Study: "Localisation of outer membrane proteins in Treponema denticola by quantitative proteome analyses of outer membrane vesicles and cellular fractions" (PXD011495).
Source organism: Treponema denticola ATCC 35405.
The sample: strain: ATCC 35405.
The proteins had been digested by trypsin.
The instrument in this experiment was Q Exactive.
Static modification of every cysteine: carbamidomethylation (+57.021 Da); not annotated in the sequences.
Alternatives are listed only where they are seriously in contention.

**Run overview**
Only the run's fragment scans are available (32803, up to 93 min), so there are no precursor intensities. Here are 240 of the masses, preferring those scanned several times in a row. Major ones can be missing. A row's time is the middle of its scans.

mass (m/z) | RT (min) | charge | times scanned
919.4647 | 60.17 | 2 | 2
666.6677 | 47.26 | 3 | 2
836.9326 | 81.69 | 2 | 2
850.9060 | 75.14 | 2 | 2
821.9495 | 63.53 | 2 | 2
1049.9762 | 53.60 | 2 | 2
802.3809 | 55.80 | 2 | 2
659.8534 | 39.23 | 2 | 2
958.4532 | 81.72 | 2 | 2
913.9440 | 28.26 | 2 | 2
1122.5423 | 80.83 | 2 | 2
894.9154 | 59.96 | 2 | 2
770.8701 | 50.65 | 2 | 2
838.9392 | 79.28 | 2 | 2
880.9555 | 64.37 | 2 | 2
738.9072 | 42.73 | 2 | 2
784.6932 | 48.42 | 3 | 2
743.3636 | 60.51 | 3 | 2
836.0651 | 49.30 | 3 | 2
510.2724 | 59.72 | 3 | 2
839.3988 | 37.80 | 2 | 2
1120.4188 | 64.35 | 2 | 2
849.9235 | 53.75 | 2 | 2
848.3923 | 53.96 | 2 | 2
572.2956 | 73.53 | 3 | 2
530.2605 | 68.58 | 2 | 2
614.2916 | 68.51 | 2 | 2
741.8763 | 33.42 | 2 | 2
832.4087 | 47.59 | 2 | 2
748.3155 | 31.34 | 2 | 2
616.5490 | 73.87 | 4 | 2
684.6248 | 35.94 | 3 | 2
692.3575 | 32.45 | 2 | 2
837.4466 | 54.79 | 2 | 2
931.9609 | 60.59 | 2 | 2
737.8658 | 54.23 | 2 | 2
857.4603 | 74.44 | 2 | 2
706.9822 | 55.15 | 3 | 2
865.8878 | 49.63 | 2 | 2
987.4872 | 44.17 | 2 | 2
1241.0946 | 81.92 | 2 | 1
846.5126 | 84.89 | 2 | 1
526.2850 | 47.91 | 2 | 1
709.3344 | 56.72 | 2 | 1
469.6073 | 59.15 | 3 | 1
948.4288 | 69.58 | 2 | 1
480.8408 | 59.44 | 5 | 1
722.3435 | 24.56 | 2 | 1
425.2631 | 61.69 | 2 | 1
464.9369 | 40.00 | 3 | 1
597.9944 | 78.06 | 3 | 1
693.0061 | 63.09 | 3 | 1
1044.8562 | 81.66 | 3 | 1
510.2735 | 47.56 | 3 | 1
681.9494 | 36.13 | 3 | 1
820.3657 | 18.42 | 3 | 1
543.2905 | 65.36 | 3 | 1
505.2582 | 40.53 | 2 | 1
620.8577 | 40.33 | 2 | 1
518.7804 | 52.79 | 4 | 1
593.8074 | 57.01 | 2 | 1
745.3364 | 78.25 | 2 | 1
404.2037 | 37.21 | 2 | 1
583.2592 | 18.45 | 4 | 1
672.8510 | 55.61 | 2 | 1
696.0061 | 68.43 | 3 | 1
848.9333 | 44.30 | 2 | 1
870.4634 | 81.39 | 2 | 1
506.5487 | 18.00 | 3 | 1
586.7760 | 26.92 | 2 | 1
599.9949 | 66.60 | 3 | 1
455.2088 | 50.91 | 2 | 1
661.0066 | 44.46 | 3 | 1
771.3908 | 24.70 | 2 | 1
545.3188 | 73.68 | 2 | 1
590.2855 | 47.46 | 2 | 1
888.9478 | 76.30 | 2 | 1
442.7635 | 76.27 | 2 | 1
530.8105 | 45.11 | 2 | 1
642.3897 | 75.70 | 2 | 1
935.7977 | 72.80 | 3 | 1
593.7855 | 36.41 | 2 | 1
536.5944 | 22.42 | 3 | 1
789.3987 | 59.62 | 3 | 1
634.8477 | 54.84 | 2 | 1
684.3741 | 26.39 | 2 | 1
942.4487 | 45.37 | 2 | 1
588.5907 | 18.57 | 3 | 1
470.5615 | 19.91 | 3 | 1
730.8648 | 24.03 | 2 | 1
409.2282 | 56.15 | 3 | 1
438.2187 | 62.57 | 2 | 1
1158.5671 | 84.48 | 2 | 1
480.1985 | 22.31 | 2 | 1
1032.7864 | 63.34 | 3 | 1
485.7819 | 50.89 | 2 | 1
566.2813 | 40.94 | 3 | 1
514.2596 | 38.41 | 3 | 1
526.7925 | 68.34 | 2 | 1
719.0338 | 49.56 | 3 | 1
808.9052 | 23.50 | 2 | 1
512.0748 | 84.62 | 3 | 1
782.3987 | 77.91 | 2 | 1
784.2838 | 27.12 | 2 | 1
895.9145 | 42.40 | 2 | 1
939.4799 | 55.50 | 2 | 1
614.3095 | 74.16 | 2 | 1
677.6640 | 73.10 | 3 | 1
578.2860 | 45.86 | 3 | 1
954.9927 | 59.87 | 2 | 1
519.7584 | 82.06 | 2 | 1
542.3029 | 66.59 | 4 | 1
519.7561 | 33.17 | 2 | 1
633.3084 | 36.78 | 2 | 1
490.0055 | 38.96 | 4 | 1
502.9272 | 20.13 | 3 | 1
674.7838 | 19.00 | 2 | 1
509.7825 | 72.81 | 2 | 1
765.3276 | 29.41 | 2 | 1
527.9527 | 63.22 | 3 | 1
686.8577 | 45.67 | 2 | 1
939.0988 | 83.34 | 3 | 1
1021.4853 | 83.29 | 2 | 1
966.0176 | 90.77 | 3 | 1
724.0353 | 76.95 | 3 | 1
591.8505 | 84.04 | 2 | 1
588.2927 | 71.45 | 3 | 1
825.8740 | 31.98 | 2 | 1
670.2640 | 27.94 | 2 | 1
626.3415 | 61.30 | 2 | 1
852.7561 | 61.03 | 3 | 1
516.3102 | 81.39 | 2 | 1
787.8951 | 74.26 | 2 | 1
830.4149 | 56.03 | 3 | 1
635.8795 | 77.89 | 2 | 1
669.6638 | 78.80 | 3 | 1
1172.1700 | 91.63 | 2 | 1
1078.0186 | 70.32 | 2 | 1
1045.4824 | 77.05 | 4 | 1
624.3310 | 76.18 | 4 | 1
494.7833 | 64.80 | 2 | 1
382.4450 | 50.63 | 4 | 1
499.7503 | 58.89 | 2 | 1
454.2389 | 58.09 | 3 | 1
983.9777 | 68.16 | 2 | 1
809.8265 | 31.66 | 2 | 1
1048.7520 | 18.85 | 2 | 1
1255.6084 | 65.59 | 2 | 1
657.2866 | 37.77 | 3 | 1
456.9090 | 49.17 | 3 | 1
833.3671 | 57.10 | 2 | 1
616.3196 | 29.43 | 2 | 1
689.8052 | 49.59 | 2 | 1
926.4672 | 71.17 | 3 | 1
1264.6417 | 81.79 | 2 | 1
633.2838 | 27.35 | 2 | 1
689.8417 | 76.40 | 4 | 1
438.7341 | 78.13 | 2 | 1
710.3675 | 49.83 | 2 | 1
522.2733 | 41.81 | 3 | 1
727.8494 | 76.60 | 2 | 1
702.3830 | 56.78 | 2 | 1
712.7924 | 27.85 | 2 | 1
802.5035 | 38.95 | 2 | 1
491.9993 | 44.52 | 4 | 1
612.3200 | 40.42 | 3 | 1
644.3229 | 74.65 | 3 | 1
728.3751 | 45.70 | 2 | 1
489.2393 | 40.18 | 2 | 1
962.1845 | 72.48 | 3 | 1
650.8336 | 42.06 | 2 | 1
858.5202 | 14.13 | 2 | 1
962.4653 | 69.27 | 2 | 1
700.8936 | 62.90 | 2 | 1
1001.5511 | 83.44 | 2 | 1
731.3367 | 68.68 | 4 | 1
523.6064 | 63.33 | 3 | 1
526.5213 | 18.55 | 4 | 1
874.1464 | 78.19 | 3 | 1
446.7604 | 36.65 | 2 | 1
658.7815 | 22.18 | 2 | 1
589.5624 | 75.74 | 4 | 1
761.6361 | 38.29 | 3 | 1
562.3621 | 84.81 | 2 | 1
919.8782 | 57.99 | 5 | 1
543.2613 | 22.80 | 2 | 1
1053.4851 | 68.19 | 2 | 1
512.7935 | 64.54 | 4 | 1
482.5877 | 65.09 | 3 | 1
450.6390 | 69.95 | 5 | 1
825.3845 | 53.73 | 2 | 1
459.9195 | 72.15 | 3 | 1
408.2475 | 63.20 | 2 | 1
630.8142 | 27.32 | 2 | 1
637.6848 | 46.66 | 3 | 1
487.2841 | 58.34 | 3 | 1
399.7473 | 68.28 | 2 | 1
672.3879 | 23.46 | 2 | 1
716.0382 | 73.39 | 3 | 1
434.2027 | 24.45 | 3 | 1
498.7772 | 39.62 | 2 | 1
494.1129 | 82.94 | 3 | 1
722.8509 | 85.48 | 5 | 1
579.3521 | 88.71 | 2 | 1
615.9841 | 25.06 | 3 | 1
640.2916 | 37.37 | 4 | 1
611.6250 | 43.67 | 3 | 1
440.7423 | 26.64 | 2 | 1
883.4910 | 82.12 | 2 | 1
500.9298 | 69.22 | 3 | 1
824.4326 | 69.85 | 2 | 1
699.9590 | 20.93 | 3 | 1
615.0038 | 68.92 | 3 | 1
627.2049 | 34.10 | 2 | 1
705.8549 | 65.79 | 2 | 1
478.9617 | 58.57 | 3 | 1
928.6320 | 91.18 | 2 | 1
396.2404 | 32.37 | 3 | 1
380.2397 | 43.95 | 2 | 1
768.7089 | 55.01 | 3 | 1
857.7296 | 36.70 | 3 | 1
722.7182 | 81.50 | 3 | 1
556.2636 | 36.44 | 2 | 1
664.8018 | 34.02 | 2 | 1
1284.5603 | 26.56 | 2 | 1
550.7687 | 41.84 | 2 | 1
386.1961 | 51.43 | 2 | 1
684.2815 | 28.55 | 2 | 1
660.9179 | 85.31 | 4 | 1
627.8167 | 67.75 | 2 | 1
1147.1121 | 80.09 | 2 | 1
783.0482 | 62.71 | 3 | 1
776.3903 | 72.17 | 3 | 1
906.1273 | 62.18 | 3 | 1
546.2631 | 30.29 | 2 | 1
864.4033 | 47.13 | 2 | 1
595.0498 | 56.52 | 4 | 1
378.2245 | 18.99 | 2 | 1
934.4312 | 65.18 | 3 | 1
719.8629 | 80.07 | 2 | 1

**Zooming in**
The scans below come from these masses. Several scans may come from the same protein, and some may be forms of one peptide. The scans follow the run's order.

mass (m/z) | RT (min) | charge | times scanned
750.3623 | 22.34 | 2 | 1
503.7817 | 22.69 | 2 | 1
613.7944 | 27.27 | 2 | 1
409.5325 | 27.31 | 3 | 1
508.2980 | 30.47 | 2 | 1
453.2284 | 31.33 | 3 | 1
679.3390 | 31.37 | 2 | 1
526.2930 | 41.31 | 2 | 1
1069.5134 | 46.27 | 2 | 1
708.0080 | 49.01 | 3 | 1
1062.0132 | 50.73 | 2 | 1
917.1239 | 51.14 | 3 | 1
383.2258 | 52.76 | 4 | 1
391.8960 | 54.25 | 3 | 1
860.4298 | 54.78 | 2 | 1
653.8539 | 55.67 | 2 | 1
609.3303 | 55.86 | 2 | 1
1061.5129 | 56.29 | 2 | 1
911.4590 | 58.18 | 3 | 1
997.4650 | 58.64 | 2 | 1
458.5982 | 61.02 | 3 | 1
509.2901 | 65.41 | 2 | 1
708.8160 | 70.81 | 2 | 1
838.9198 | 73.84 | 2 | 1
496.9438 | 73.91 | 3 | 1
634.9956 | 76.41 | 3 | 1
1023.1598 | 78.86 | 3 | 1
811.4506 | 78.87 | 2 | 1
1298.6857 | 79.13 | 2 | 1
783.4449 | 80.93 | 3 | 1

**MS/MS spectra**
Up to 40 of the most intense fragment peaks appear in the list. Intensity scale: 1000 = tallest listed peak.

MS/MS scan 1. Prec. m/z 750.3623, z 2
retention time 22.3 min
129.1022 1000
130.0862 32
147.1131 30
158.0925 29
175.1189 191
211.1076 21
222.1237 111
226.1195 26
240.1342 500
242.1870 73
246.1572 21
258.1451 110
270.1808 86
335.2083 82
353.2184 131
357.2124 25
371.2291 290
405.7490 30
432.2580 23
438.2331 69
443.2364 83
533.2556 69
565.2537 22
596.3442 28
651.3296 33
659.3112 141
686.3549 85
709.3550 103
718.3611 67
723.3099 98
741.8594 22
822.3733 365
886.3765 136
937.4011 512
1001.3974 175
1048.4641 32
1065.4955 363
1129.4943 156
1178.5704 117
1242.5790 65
Fragment ions:
175.12 → y1
246.16 → y2
723.31 → y6
886.38 → y7
1001.40 → y8
1129.49 → y9
565.25 → y9²⁺
1242.58 → y10
258.15 → b2
371.23 → b3
158.09 → y1-NH3
443.24 → y4-CH4SO
659.31 → y6-CH4SO
822.37 → y7-CH4SO
937.40 → y8-CH4SO
1065.50 → y9-CH4SO
533.26 → y9-CH4SO²⁺
240.13 → b2-H2O
353.22 → b3-H2O
596.34 → b5-H2O
718.36 → parent-CH4SO²⁺
357.21 → internal IKD
Likeliest peptide: EKIKDYSENM(ox)AR
Probability correct: 0.99

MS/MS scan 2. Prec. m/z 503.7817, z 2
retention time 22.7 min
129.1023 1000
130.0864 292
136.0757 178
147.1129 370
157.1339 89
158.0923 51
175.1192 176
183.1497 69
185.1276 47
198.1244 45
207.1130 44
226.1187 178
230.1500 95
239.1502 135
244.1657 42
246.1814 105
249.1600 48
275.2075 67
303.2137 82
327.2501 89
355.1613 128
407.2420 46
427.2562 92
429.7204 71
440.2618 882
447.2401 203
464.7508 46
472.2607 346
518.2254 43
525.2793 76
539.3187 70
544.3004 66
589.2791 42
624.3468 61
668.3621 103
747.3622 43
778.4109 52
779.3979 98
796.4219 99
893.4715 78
Fragment ions:
147.11 → y1
275.21 → y2
539.32 → y4
668.36 → y5
796.42 → y6
893.47 → y7
447.24 → y7²⁺
129.10 → y1-H2O
130.09 → y1-NH3
778.41 → y6-H2O
779.40 → y6-NH3
183.15 → a2
355.16 → internal PQE
518.23 → internal PQEY
747.36 → internal PQEYTK
136.08 → immonium Y
Likeliest peptide: LPQEYTKK
Probability correct: 0.99

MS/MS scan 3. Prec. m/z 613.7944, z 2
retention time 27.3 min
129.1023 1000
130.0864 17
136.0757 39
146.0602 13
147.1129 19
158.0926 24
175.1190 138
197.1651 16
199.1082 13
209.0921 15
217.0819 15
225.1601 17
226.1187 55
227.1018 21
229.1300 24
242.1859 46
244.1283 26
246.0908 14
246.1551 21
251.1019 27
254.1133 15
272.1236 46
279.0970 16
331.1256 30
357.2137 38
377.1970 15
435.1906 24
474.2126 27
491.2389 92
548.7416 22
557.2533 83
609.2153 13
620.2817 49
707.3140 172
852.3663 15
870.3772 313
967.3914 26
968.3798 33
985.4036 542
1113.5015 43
Fragment ions:
175.12 → y1
246.16 → y2
377.20 → y3
491.24 → y4
620.28 → y5
707.31 → y6
870.38 → y7
985.40 → y8
1113.50 → y9
557.25 → y9²⁺
242.19 → b2
357.21 → b3
158.09 → y1-NH3
229.13 → y2-NH3
474.21 → y4-NH3
852.37 → y7-H2O
967.39 → y8-H2O
968.38 → y8-NH3
548.74 → y9-NH3²⁺
225.16 → b2-NH3
217.08 → internal SE
244.13 → internal KD
246.09 → internal NM
251.10 → internal YS
279.10 → internal DY
331.13 → internal SEN
136.08 → immonium Y
Likeliest peptide: IKDYSENMAR
Probability correct: 0.99

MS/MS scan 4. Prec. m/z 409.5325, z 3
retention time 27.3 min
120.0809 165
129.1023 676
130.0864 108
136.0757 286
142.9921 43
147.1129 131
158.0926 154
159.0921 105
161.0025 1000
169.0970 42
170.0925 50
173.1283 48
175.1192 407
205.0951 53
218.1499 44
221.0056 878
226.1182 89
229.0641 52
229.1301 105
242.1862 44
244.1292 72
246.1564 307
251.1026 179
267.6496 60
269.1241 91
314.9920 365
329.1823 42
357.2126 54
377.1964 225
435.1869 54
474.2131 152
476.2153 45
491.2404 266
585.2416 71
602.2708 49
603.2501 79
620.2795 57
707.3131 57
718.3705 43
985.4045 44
Same neutral mass as scan 3, at another charge and at about the same time. Recurring here: scan 3's b3, y1, y2, y3, y4, y5, y6 and y8.
Fragment ions:
175.12 → y1
246.16 → y2
377.20 → y3
491.24 → y4
620.28 → y5
707.31 → y6
985.40 → y8
242.19 → b2
357.21 → b3
158.09 → y1-NH3
229.13 → y2-NH3
474.21 → y4-NH3
602.27 → y5-H2O
603.25 → y5-NH3
136.08 → immonium Y
Likeliest peptide: IKDYSENMAR
Probability correct: 0.99

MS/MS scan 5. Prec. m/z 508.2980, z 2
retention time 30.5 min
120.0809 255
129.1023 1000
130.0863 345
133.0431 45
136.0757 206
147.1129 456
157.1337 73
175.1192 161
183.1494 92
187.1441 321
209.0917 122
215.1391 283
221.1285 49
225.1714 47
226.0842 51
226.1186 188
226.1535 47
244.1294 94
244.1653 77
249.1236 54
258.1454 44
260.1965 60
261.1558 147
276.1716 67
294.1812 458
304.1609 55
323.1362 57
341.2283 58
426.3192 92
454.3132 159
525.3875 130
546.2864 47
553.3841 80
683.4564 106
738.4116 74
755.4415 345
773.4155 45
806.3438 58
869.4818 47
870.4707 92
Fragment ions:
147.11 → y1
261.16 → y2
341.23 → b3
454.31 → b4
553.38 → b5
755.44 → b7
869.48 → b8
129.10 → y1-H2O
130.09 → y1-NH3
244.13 → y2-NH3
738.41 → b7-NH3
426.32 → a4
525.39 → a5
Likeliest peptide: RLAIVSDNK
Probability correct: 0.99

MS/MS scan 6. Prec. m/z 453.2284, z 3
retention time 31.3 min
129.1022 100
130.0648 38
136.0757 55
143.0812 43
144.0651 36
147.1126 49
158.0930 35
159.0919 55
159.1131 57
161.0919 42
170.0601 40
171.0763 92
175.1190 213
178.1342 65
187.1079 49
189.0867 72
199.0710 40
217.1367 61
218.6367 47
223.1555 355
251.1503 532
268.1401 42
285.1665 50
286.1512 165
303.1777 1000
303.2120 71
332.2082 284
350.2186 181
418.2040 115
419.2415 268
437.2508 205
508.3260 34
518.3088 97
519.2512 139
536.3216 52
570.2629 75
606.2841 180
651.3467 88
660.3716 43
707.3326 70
Fragment ions:
175.12 → y1
303.18 → y2
418.20 → y3
519.25 → y4
606.28 → y5
707.33 → y6
251.15 → b2
350.22 → b3
437.25 → b4
536.32 → b5
651.35 → b6
158.09 → y1-NH3
285.17 → y2-H2O
286.15 → y2-NH3
332.21 → b3-H2O
419.24 → b4-H2O
518.31 → b5-H2O
223.16 → a2
508.33 → a5
159.11 → internal VS-CO
161.09 → internal TS-CO
171.08 → internal TS-H2O
187.11 → internal VS
189.09 → internal TS
Likeliest peptide: HLVSVDTSTDQR
Probability correct: 0.99

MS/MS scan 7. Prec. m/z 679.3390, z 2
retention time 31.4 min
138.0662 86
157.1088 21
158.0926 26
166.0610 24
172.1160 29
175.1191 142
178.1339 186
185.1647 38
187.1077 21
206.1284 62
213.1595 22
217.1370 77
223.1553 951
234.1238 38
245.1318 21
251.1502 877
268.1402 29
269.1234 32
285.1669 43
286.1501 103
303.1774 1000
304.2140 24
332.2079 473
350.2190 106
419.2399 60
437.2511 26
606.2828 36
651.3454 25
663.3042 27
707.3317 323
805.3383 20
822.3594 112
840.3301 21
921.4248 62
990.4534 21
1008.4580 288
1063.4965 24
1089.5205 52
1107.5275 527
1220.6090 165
Same neutral mass as scan 6, in a different charge state and at about the same time. Shared peaks include that scan's b2, b3, b4, b6, y1, y2, y5 and y6.
Fragment ions:
175.12 → y1
303.18 → y2
606.28 → y5
707.33 → y6
822.36 → y7
921.42 → y8
1008.46 → y9
1107.53 → y10
1220.61 → y11
251.15 → b2
350.22 → b3
437.25 → b4
651.35 → b6
157.11 → y1-H2O
158.09 → y1-NH3
285.17 → y2-H2O
286.15 → y2-NH3
805.34 → y7-NH3
990.45 → y9-H2O
1089.52 → y10-H2O
332.21 → b3-H2O
419.24 → b4-H2O
223.16 → a2
185.16 → internal LV-CO
187.11 → internal VS
213.16 → internal LV
Likeliest peptide: HLVSVDTSTDQR
Probability correct: 0.99

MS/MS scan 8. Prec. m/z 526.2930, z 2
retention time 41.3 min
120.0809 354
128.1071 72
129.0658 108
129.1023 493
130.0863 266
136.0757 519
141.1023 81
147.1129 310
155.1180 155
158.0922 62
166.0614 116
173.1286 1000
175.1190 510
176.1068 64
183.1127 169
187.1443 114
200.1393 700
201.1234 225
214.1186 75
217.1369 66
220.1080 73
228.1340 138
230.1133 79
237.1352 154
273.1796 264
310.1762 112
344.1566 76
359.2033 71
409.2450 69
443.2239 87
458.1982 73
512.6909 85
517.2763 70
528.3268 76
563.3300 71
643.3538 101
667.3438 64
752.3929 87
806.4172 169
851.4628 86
Fragment ions:
147.11 → y1
310.18 → y2
409.25 → y3
752.39 → y6
851.46 → y7
201.12 → b2
129.10 → y1-H2O
130.09 → y1-NH3
183.11 → b2-H2O
173.13 → a2
344.16 → internal NTQ
443.22 → internal VNTQ
136.08 → immonium Y
Likeliest peptide: SIVNTQVYK
Probability correct: 0.99

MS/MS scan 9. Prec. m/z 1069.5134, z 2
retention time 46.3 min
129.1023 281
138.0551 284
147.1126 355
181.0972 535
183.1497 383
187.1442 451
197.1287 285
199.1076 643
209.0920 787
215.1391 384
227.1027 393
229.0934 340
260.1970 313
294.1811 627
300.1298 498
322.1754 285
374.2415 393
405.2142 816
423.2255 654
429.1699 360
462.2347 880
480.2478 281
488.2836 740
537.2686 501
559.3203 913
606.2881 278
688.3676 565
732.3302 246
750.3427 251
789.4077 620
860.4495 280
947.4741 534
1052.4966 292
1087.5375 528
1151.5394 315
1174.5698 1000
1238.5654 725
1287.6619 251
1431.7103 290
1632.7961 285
Fragment ions:
147.11 → y1
260.20 → y2
374.24 → y3
488.28 → y4
559.32 → y5
688.37 → y6
789.41 → y7
860.45 → y8
947.47 → y9
1151.54 → y11
1238.57 → y12
227.10 → b2
129.10 → y1-H2O
1087.54 → y11-CH4SO
1174.57 → y12-CH4SO
1287.66 → y13-CH4SO
1431.71 → y15-CH4SO
209.09 → b2-H2O
322.18 → b3-H2O
423.23 → b4-H2O
480.25 → b5-H2O
537.27 → b6-H2O
199.11 → a2
187.14 → internal IT-CO
197.13 → internal IT-H2O
215.14 → internal IT
229.09 → internal NN
300.13 → internal ANN
429.17 → internal EANN
Likeliest peptide: EPITGGSGSISGM(ox)SATEANNLK selected as M+1
Probability correct: 0.99

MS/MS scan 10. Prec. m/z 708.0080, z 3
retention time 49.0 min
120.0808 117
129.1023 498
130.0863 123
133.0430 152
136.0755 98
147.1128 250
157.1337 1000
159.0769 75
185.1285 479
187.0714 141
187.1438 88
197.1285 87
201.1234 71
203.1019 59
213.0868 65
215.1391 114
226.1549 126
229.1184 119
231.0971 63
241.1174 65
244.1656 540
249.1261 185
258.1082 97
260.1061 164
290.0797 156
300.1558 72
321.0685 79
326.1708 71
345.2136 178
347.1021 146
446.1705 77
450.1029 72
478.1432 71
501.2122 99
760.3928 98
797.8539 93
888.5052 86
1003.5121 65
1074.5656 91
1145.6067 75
Fragment ions:
147.11 → y1
187.07 → b2
300.16 → b3
129.10 → y1-H2O
130.09 → y1-NH3
345.21 → y3-NH3
159.08 → a2
Likeliest peptide: ADLDAAISADGASSDTIADSKK
Probability correct: 0.60

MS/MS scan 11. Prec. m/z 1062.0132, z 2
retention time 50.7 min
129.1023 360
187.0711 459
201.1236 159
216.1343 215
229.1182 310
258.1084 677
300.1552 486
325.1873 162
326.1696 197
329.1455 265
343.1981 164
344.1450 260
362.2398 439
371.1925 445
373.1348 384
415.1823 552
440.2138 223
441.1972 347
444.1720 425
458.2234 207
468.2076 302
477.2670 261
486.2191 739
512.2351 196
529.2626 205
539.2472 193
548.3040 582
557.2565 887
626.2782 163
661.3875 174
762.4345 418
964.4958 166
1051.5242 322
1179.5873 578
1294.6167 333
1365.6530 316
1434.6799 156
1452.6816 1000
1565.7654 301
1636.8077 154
Fragment ions:
362.24 → y3
477.27 → y4
548.30 → y5
661.39 → y6
762.43 → y7
964.50 → y9
1051.52 → y10
1179.59 → y12
1294.62 → y13
1365.65 → y14
1452.68 → y15
1565.77 → y16
1636.81 → y17
187.07 → b2
300.16 → b3
415.18 → b4
486.22 → b5
557.26 → b6
129.10 → y1-H2O
1434.68 → y15-H2O
468.21 → b5-H2O
539.25 → b6-H2O
458.22 → a5
529.26 → a6
201.12 → internal IS
216.13 → internal SK
229.12 → internal DL
258.11 → internal DAA
343.20 → internal AAIS
344.15 → internal DLD
371.19 → internal LDAA
Likeliest peptide: ADLDAAISADGASSDTIADSKK selected as M+1
Probability correct: 0.99

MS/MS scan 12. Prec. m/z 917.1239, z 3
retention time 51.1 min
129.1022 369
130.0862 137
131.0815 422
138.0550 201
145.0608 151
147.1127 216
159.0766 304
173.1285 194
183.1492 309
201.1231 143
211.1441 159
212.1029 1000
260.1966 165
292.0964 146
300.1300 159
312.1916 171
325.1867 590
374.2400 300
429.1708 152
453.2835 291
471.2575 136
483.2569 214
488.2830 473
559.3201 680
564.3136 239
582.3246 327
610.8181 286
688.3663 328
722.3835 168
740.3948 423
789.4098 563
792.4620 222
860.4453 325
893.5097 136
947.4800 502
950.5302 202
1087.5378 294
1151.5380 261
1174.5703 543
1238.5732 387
Fragment ions:
147.11 → y1
260.20 → y2
374.24 → y3
488.28 → y4
559.32 → y5
688.37 → y6
789.41 → y7
860.45 → y8
947.48 → y9
1151.54 → y11
1238.57 → y12
159.08 → b2
483.26 → b5
740.39 → b7
950.53 → b9
129.10 → y1-H2O
130.09 → y1-NH3
471.26 → y4-NH3
1087.54 → y11-CH4SO
1174.57 → y12-CH4SO
722.38 → b7-H2O
131.08 → a2
145.06 → internal GS
173.13 → internal SI-CO
183.15 → internal PI-CO
201.12 → internal SI
211.14 → internal PI
212.10 → internal PN
292.10 → internal SGM(ox)
300.13 → internal ANN
312.19 → internal PIT
325.19 → internal PNL
429.17 → internal EANN
453.28 → internal PNLK
582.32 → internal PNLKE
Likeliest peptide: SAPNLKEPITGGSGSISGM(ox)SATEANNLK selected as M+2
Probability correct: 0.99

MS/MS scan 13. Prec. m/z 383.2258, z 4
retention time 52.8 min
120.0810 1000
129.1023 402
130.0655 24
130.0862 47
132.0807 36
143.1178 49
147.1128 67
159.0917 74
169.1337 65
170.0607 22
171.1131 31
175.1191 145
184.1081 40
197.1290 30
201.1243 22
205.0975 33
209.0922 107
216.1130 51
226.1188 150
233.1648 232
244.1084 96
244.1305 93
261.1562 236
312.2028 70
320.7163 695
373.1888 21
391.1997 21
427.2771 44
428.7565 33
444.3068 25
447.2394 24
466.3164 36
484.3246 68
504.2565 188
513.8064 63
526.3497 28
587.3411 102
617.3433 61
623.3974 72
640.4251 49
Fragment ions:
175.12 → y1
444.31 → y3
640.43 → y5
320.72 → y5²⁺
428.76 → y7²⁺
513.81 → y9²⁺
587.34 → y10²⁺
427.28 → y3-NH3
526.35 → y4-NH3
623.40 → y5-NH3
312.20 → y5-NH3²⁺
244.13 → b4-NH3²⁺
201.12 → a2
143.12 → internal GL-CO
169.13 → internal PV-CO
171.11 → internal GL
197.13 → internal PV
205.10 → internal FG
391.20 → internal DKF
466.32 → internal PVIR
120.08 → immonium F
Likeliest peptide: IDKFGLTDPVIRR
Probability correct: 0.99

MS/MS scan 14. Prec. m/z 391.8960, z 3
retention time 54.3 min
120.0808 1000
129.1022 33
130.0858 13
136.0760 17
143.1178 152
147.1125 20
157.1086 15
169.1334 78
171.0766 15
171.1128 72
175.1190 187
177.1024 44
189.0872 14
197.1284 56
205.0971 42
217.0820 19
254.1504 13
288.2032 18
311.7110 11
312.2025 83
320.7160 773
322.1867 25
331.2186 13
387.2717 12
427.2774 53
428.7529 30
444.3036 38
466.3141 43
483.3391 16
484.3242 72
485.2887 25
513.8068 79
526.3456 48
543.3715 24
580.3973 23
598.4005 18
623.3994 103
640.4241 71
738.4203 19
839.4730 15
Compared with scan 13, this peptide measures about 356.21 Da lighter. Shared peaks include scan 13's y1, y3, y5, y5²⁺, y7²⁺ and y9²⁺.
Fragment ions:
175.12 → y1
331.22 → y2
444.30 → y3
543.37 → y4
640.42 → y5
320.72 → y5²⁺
428.75 → y7²⁺
513.81 → y9²⁺
205.10 → b2
157.11 → y1-H2O
427.28 → y3-NH3
526.35 → y4-NH3
623.40 → y5-NH3
312.20 → y5-NH3²⁺
738.42 → y6-NH3
839.47 → y7-NH3
177.10 → a2
143.12 → internal GL-CO
169.13 → internal PV-CO
171.11 → internal GL
189.09 → internal TD-CO
197.13 → internal PV
217.08 → internal TD
466.31 → internal PVIR
120.08 → immonium F
Likeliest peptide: FGLTDPVIRR
Probability correct: 0.99

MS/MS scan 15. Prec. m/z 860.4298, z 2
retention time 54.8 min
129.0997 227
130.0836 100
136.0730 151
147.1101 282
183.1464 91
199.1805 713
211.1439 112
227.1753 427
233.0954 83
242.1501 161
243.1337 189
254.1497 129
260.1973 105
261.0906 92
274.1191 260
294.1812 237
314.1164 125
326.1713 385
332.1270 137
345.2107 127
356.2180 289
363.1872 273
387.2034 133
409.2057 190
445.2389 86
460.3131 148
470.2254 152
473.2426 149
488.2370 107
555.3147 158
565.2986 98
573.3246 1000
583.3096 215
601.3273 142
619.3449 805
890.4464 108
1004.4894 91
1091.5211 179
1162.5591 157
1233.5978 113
Fragment ions:
147.11 → y1
363.19 → y3
573.32 → y5
890.45 → y8
1004.49 → y9
1091.52 → y10
1162.56 → y11
1233.60 → y12
227.18 → b2
356.22 → b3
555.31 → y5-H2O
199.18 → a2
211.14 → internal PL
233.10 → internal EM-CO
243.13 → internal IE
261.09 → internal EM
314.12 → internal EMA-H2O
332.13 → internal EMA
Likeliest peptide: LIEMAASNSTEPLSEK
Probability correct: 0.99

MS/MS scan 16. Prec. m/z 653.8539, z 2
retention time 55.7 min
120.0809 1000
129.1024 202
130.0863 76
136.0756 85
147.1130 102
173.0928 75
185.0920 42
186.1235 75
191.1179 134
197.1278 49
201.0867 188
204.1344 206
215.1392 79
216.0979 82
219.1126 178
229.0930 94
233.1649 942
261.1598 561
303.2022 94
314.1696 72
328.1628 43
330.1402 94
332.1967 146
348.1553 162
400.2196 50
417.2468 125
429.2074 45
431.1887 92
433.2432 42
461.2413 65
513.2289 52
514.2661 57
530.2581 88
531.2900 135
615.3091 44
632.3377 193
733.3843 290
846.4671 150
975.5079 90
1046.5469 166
Fragment ions:
147.11 → y1
204.13 → y2
303.20 → y3
417.25 → y4
531.29 → y5
632.34 → y6
733.38 → y7
846.47 → y8
975.51 → y9
1046.55 → y10
261.16 → b2
332.20 → b3
461.24 → b4
129.10 → y1-H2O
130.09 → y1-NH3
186.12 → y2-H2O
400.22 → y4-NH3
514.27 → y5-NH3
615.31 → y6-NH3
233.16 → a2
433.24 → a4
173.09 → internal AE-CO
191.12 → internal FA-CO
197.13 → internal LT-H2O
201.09 → internal AE
215.14 → internal LT
216.10 → internal TN
219.11 → internal FA
229.09 → internal NN
314.17 → internal AEL
328.16 → internal NNV
330.14 → internal TNN
348.16 → internal FAE
429.21 → internal TNNV
431.19 → internal TTNN
120.08 → immonium F
Likeliest peptide: IFAELTTNNVGK
Probability correct: 0.99

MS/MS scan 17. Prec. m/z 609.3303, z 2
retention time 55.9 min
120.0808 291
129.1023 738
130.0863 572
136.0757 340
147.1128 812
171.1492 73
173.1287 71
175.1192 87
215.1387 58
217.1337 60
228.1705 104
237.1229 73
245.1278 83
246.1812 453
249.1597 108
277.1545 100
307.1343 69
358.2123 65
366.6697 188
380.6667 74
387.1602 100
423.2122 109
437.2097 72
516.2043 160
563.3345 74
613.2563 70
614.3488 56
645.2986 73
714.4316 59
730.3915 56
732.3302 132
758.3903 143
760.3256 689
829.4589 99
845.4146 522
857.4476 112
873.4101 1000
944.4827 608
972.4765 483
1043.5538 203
Fragment ions:
147.11 → y1
246.18 → y2
387.16 → b3
516.20 → b4
613.26 → b5
307.13 → b5²⁺
760.33 → b6
380.67 → b6²⁺
873.41 → b7
437.21 → b7²⁺
972.48 → b8
129.10 → y1-H2O
130.09 → y1-NH3
228.17 → y2-H2O
732.33 → a6
845.41 → a7
944.48 → a8
217.13 → internal PF-CO
245.13 → internal PF
358.21 → internal PFL
120.08 → immonium F
Likeliest peptide: DDREPFLVVK
Probability correct: 0.99

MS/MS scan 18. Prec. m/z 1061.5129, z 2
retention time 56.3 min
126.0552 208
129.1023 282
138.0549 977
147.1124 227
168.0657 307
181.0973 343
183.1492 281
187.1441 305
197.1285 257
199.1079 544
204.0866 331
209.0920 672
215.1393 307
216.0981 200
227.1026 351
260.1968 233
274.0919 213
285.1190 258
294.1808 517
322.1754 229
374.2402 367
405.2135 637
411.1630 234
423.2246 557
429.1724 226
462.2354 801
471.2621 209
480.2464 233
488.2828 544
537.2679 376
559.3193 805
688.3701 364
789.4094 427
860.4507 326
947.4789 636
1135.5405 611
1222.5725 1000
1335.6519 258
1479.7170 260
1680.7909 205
Fragment ions:
147.11 → y1
260.20 → y2
374.24 → y3
488.28 → y4
559.32 → y5
789.41 → y7
860.45 → y8
947.48 → y9
1135.54 → y11
1222.57 → y12
1335.65 → y13
1479.72 → y15
1680.79 → y18
227.10 → b2
129.10 → y1-H2O
209.09 → b2-H2O
322.18 → b3-H2O
423.22 → b4-H2O
480.25 → b5-H2O
537.27 → b6-H2O
199.11 → a2
187.14 → internal IT-CO
197.13 → internal IT-H2O
215.14 → internal IT
216.10 → internal TGG
429.17 → internal EANN
Likeliest peptide: EPITGGSGSISGMSATEANNLK selected as M+1
Probability correct: 0.99

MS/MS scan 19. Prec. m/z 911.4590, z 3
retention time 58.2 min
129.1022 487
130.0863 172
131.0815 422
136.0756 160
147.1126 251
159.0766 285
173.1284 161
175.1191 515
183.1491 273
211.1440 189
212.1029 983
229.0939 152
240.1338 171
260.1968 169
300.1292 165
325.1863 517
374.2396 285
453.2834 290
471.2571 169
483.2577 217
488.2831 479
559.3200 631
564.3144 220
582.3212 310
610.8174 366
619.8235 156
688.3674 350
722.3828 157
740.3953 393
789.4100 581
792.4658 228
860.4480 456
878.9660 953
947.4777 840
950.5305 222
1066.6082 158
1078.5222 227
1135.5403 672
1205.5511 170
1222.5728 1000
Fragment ions:
147.11 → y1
260.20 → y2
374.24 → y3
488.28 → y4
559.32 → y5
688.37 → y6
789.41 → y7
860.45 → y8
947.48 → y9
1078.52 → y10
1135.54 → y11
1222.57 → y12
159.08 → b2
483.26 → b5
740.40 → b7
950.53 → b9
129.10 → y1-H2O
130.09 → y1-NH3
471.26 → y4-NH3
1205.55 → y12-NH3
722.38 → b7-H2O
131.08 → a2
183.15 → internal PI-CO
211.14 → internal PI
212.10 → internal PN
229.09 → internal NN
300.13 → internal ANN
325.19 → internal PNL
453.28 → internal PNLK
582.32 → internal PNLKE
Likeliest peptide: SAPNLKEPITGGSGSISGMSATEANNLK selected as M+1
Probability correct: 0.99

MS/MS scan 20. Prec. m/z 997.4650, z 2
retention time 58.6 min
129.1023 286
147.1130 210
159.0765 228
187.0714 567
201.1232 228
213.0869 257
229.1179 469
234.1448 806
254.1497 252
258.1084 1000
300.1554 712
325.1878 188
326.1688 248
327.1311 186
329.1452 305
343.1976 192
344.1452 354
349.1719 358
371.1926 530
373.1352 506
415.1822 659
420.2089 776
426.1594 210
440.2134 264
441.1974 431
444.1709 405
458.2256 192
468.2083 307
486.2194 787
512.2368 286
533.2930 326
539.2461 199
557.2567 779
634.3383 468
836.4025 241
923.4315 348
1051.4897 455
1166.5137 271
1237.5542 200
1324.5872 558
Fragment ions:
147.11 → y1
234.14 → y2
349.17 → y3
420.21 → y4
533.29 → y5
634.34 → y6
836.40 → y8
923.43 → y9
1051.49 → y11
1166.51 → y12
1237.55 → y13
1324.59 → y14
187.07 → b2
300.16 → b3
415.18 → b4
486.22 → b5
557.26 → b6
129.10 → y1-H2O
468.21 → b5-H2O
539.25 → b6-H2O
159.08 → a2
458.23 → a5
201.12 → internal IS
229.12 → internal DL
258.11 → internal DAA
343.20 → internal AAIS
344.15 → internal DLD
371.19 → internal LDAA
Likeliest peptide: ADLDAAISADGASSDTIADSK
Probability correct: 0.99

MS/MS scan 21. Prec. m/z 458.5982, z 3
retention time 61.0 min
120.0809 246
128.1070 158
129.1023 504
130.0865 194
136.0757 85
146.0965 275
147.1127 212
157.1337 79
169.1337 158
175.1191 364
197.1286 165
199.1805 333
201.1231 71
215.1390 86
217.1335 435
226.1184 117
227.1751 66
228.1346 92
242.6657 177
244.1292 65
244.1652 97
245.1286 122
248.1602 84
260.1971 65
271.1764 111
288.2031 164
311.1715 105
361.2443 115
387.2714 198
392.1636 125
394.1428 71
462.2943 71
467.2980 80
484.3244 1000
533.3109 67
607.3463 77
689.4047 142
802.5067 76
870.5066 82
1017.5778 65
Relative to scan 13, the neutral mass is about 156.10 Da lighter. The peaks in common include that scan's y1. Moved by the same mass, divided by the ion's charge: that scan's y3 to 288.20 (y2 here), y5 to 484.32 (y4 here), y5²⁺ to 242.67 (y4²⁺ here).
Fragment ions:
175.12 → y1
288.20 → y2
387.27 → y3
484.32 → y4
242.67 → y4²⁺
870.51 → y8
1017.58 → y9
271.18 → y2-NH3
467.30 → y4-NH3
244.13 → b4-NH3²⁺
201.12 → a2
120.08 → immonium F
Likeliest peptide: IDKFGLTDPVIR
Probability correct: 0.99

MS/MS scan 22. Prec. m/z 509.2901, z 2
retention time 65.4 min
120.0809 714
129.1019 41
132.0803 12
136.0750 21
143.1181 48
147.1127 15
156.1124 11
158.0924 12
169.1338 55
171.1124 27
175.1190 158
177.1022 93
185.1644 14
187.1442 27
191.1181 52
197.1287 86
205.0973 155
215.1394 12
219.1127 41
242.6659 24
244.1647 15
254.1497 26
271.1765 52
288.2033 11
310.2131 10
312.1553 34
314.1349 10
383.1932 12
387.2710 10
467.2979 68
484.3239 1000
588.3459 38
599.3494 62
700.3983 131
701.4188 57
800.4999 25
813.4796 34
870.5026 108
Relative to scan 14, the neutral mass is about 156.10 Da lighter. Recurring here: that scan's b2 and y1. Shifted by that mass, divided by the ion's charge: scan 14's y3 to 288.20 (y2 here), y4 to 387.27 (y3 here), y5 to 484.32 (y4 here), y5²⁺ to 242.67 (y4²⁺ here).
Fragment ions:
175.12 → y1
288.20 → y2
387.27 → y3
484.32 → y4
242.67 → y4²⁺
599.35 → y5
700.40 → y6
813.48 → y7
870.50 → y8
205.10 → b2
158.09 → y1-NH3
271.18 → y2-NH3
467.30 → y4-NH3
177.10 → a2
143.12 → internal GL-CO
169.13 → internal PV-CO
171.11 → internal GL
187.14 → internal LT-CO
197.13 → internal PV
215.14 → internal LT
310.21 → internal PVI
312.16 → internal DPV
314.13 → internal TDP
120.08 → immonium F
Likeliest peptide: FGLTDPVIR
Probability correct: 0.99

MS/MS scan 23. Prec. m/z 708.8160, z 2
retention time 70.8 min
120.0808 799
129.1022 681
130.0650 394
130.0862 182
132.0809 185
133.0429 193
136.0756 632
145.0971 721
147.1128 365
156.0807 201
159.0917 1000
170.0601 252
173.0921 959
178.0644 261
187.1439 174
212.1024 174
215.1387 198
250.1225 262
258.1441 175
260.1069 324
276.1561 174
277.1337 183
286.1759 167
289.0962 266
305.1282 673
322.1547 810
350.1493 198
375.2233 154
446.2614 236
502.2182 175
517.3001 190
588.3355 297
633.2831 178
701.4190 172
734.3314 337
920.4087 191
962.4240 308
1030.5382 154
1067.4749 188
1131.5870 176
Fragment ions:
147.11 → y1
633.28 → y5
734.33 → y6
920.41 → y7
1067.47 → y8
350.15 → b2
129.10 → y1-H2O
130.09 → y1-NH3
502.22 → y4-NH3
322.15 → a2
120.08 → immonium F
136.08 → immonium Y
159.09 → immonium W
Likeliest peptide: WYFWTNQEDK
Probability correct: 0.95

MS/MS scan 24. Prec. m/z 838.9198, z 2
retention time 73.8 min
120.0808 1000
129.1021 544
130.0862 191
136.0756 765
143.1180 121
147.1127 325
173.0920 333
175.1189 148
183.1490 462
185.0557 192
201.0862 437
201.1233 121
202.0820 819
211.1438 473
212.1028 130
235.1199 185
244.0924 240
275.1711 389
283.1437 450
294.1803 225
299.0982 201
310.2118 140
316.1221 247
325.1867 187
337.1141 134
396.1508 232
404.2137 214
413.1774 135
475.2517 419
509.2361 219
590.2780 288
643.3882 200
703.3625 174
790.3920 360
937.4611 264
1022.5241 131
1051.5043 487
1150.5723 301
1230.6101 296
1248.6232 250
Fragment ions:
147.11 → y1
275.17 → y3
404.21 → y4
475.25 → y5
590.28 → y6
703.36 → y7
790.39 → y8
937.46 → y9
1051.50 → y10
1150.57 → y11
202.08 → b2
316.12 → b3
413.18 → b4
129.10 → y1-H2O
130.09 → y1-NH3
201.12 → y2-NH3
185.06 → b2-NH3
299.10 → b3-NH3
396.15 → b4-NH3
509.24 → b5-NH3
173.09 → internal AE-CO
183.15 → internal PL-CO
201.09 → internal AE
211.14 → internal PL
212.10 → internal NP
310.21 → internal PLV
325.19 → internal NPL
120.08 → immonium F
Likeliest peptide: SNNPLVNFSLDAEGAK selected as M+1
Probability correct: 0.99

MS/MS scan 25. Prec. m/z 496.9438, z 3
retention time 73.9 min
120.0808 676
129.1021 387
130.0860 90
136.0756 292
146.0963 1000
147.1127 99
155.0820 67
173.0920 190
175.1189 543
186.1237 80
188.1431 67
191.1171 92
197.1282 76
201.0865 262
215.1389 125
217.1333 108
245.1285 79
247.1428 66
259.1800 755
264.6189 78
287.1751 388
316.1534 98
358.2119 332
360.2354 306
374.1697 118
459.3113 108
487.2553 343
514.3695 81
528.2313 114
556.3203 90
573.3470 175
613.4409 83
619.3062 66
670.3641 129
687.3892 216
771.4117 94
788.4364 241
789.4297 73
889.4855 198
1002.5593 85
Fragment ions:
175.12 → y1
360.24 → y3
573.35 → y5
687.39 → y6
788.44 → y7
889.49 → y8
287.18 → b2
358.21 → b3
487.26 → b4
556.32 → y5-NH3
670.36 → y6-NH3
771.41 → y7-NH3
259.18 → a2
173.09 → internal AE-CO
186.12 → internal GK
197.13 → internal LT-H2O
201.09 → internal AE
215.14 → internal LT
120.08 → immonium F
Likeliest peptide: (+26)-IFAELTTNNVGKR
Probability correct: 0.90

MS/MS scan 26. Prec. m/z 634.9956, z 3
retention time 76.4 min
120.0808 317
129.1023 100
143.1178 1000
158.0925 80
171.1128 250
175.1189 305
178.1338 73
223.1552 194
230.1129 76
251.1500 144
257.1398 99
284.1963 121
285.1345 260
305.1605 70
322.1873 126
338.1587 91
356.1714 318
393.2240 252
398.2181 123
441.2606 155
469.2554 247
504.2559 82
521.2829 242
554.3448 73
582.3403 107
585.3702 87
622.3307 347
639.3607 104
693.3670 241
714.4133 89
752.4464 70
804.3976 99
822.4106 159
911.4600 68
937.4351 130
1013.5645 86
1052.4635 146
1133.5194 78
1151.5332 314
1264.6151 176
Fragment ions:
175.12 → y1
322.19 → y2
393.22 → y3
521.28 → y4
622.33 → y5
693.37 → y6
822.41 → y7
937.44 → y8
1052.46 → y9
1151.53 → y10
1264.62 → y11
171.11 → b2
284.20 → b3
639.36 → b6
752.45 → b7
158.09 → y1-NH3
305.16 → y2-NH3
504.26 → y4-NH3
804.40 → y7-H2O
1133.52 → y10-H2O
143.12 → a2
223.16 → internal HI-CO
230.11 → internal TQ
251.15 → internal HI
257.14 → internal FH-CO
285.13 → internal FH
356.17 → internal AFH
398.22 → internal FHI
469.26 → internal LAFH
120.08 → immonium F
Likeliest peptide: GILAFHIVDDEATQAFR
Probability correct: 0.99

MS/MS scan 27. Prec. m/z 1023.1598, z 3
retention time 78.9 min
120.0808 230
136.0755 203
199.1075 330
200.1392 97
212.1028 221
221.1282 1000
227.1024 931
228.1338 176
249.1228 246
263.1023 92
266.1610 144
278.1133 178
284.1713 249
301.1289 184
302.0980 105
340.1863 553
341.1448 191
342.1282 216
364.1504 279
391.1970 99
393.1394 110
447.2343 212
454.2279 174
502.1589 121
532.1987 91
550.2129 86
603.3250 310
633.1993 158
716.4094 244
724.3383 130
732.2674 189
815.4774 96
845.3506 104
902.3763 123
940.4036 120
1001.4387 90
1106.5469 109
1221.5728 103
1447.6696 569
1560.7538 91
Fragment ions:
284.17 → y2
447.23 → y3
603.33 → y5
716.41 → y6
815.48 → y7
1106.55 → y9
1221.57 → y10
1447.67 → y12
724.34 → y12²⁺
1560.75 → y13
249.12 → b2
364.15 → b3
550.21 → b5
940.40 → b8
266.16 → y2-H2O
532.20 → b5-H2O
221.13 → a2
199.11 → internal PE-CO
200.14 → internal NL-CO
212.10 → internal NP
227.10 → internal PE
228.13 → internal NL
263.10 → internal FD
278.11 → internal YN
301.13 → internal YH
302.10 → internal DAD
340.19 → internal PEI
341.14 → internal NPE
342.13 → internal PED
391.20 → internal YNL
393.14 → internal DYN
454.23 → internal LNPE
502.16 → internal PEDC
633.20 → internal PEDCM
732.27 → internal PEDCMV
120.08 → immonium F
136.08 → immonium Y
Likeliest peptide: TFDADYNLLNPEIIPEDCMVLGVYHK selected as M+1
Probability correct: 0.98

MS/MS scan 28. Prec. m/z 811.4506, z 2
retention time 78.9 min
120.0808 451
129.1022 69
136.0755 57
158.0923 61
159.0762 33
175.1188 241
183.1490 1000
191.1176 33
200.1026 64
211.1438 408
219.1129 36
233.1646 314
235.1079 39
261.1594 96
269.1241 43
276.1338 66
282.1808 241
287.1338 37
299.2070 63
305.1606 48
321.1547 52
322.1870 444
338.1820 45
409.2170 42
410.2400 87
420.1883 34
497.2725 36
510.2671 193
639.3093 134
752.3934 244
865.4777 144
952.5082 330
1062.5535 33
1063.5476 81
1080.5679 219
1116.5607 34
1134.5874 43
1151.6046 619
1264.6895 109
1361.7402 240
Fragment ions:
175.12 → y1
338.18 → y2
409.22 → y3
510.27 → y4
639.31 → y5
752.39 → y6
865.48 → y7
952.51 → y8
1080.57 → y9
1151.60 → y10
1264.69 → y11
1361.74 → y12
261.16 → b2
158.09 → y1-NH3
321.15 → y2-NH3
1062.55 → y9-H2O
1063.55 → y9-NH3
1134.59 → y10-NH3
233.16 → a2
183.15 → internal IP-CO
200.10 → internal AQ
211.14 → internal IP
235.11 → internal AY
269.12 → internal AQS-H2O
282.18 → internal PIA
287.13 → internal AQS
410.24 → internal PIAQ
497.27 → internal PIAQS
120.08 → immonium F
136.08 → immonium Y
Likeliest peptide: FIPIAQSILETAYR
Probability correct: 0.99

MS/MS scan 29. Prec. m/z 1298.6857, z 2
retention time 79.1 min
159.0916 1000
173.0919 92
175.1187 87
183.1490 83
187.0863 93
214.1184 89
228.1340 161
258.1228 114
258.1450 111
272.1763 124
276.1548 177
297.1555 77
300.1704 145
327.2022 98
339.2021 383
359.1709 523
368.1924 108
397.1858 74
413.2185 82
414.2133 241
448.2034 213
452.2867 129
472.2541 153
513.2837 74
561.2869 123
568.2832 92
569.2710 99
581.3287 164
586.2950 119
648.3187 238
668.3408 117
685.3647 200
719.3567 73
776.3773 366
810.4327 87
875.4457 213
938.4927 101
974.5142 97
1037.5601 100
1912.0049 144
Fragment ions:
276.15 → y2
448.20 → y4
561.29 → y5
648.32 → y6
719.36 → y7
776.38 → y8
875.45 → y9
974.51 → y10
1912.00 → y18
173.09 → b2
359.17 → b3
472.25 → b4
586.30 → b5
685.36 → b6
258.15 → y2-H2O
568.28 → b5-H2O
569.27 → b5-NH3
668.34 → b6-NH3
214.12 → internal NV
228.13 → internal LN
258.12 → internal AW
272.18 → internal WL-CO
300.17 → internal WL
327.20 → internal LNV
339.20 → internal PLQ
414.21 → internal WLN
452.29 → internal PLQL
513.28 → internal WLNV
581.33 → internal PLQLE
159.09 → immonium W
Likeliest peptide: TAWLNVPLQLETQQVVGASLGDEK
Probability correct: 0.99

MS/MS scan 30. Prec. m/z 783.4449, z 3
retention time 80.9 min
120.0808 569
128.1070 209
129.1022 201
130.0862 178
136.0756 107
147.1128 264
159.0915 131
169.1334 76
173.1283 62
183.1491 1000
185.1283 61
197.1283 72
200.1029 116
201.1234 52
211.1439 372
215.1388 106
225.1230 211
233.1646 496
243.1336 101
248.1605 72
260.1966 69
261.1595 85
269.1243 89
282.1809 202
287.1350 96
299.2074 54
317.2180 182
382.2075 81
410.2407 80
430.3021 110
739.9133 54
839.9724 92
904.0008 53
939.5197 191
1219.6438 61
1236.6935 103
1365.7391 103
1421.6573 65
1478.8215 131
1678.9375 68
Relative to scan 28, this peptide measures about 726.43 Da heavier. Shared peaks include scan 28's b2. Shifted by that mass: that scan's y4 to 1236.69 (y11 here), y5 to 1365.74 (y12 here), y6 to 1478.82 (y13 here), y8 to 1678.94 (y15 here).
Fragment ions:
147.11 → y1
260.20 → y2
317.22 → y3
430.30 → y4
1236.69 → y11
1365.74 → y12
1478.82 → y13
739.91 → y13²⁺
1678.94 → y15
839.97 → y15²⁺
904.00 → y16²⁺
939.52 → y17²⁺
261.16 → b2
129.10 → y1-H2O
130.09 → y1-NH3
299.21 → y3-H2O
233.16 → a2
173.13 → internal SI-CO
183.15 → internal IP-CO
185.13 → internal IA
200.10 → internal AQ
201.12 → internal SI
211.14 → internal IP
215.14 → internal LE-CO
225.12 → internal LE-H2O
243.13 → internal LE
269.12 → internal AQS-H2O
282.18 → internal PIA
287.14 → internal AQS
410.24 → internal PIAQ
120.08 → immonium F
136.08 → immonium Y
Likeliest peptide: FIPIAQSILETAYRDSILGIK
Probability correct: 0.99

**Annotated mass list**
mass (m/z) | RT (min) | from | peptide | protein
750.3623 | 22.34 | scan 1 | EKIKDYSENM(ox)AR | secD
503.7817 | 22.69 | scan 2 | LPQEYTKK | Sulfotransferase domain-containing protein (Q73MS9)
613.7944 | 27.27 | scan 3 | IKDYSENMAR | secD
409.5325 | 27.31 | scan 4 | IKDYSENMAR | secD
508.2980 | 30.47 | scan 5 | RLAIVSDNK | secD
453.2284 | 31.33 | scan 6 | HLVSVDTSTDQR | secD
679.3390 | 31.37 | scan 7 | HLVSVDTSTDQR | secD
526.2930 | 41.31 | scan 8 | SIVNTQVYK | Sulfotransferase domain-containing protein (Q73MS9)
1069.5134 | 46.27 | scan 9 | EPITGGSGSISGM(ox)SATEANNLK selected as M+1 | secD
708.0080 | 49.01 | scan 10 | ADLDAAISADGASSDTIADSKK (uncertain) | secD, if the peptide is right
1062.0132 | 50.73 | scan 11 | ADLDAAISADGASSDTIADSKK selected as M+1 | secD
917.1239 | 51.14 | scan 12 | SAPNLKEPITGGSGSISGM(ox)SATEANNLK selected as M+2 | secD
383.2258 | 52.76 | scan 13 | IDKFGLTDPVIRR | secD
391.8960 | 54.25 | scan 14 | FGLTDPVIRR | secD
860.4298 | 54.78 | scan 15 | LIEMAASNSTEPLSEK | secD
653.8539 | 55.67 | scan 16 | IFAELTTNNVGK | secD
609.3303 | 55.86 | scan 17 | DDREPFLVVK | secD
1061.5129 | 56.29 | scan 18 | EPITGGSGSISGMSATEANNLK selected as M+1 | secD
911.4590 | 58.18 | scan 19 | SAPNLKEPITGGSGSISGMSATEANNLK selected as M+1 | secD
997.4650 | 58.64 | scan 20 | ADLDAAISADGASSDTIADSK | secD
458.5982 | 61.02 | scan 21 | IDKFGLTDPVIR | secD
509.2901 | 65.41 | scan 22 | FGLTDPVIR | secD
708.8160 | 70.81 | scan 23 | WYFWTNQEDK | secD
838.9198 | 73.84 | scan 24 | SNNPLVNFSLDAEGAK selected as M+1 | secD
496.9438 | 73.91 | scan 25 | (+26)-IFAELTTNNVGKR | secD
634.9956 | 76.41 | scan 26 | GILAFHIVDDEATQAFR | secD
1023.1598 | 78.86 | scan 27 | TFDADYNLLNPEIIPEDCMVLGVYHK selected as M+1 | secD
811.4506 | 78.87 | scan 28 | FIPIAQSILETAYR | secD
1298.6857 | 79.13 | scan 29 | TAWLNVPLQLETQQVVGASLGDEK | secD
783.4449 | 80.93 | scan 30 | FIPIAQSILETAYRDSILGIK | secD

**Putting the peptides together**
- Scans 1, 3, 4, 5, 6, 7, 9, 11, 12, 13, 14, 15, 16, 17, 18, 19, 20, 21, 22, 23, 24, 25, 26, 27, 28, 29 and 30: 23 peptides of Protein translocase subunit SecD (secD, Q73PW4). These scans cover residues 27-36, 44-55, 61-76, 116-136, 159-180, 194-206, 233-249, 259-284, 293-302, 311-359, 362-389 and 394-417 of its 587 residues. Scan 10 may belong here too.
- Scans 2 and 8: 2 peptides of Sulfotransferase domain-containing protein (TDE_1428, Q73MS9). These scans cover residues 314-322 and 379-386 of its 446 residues.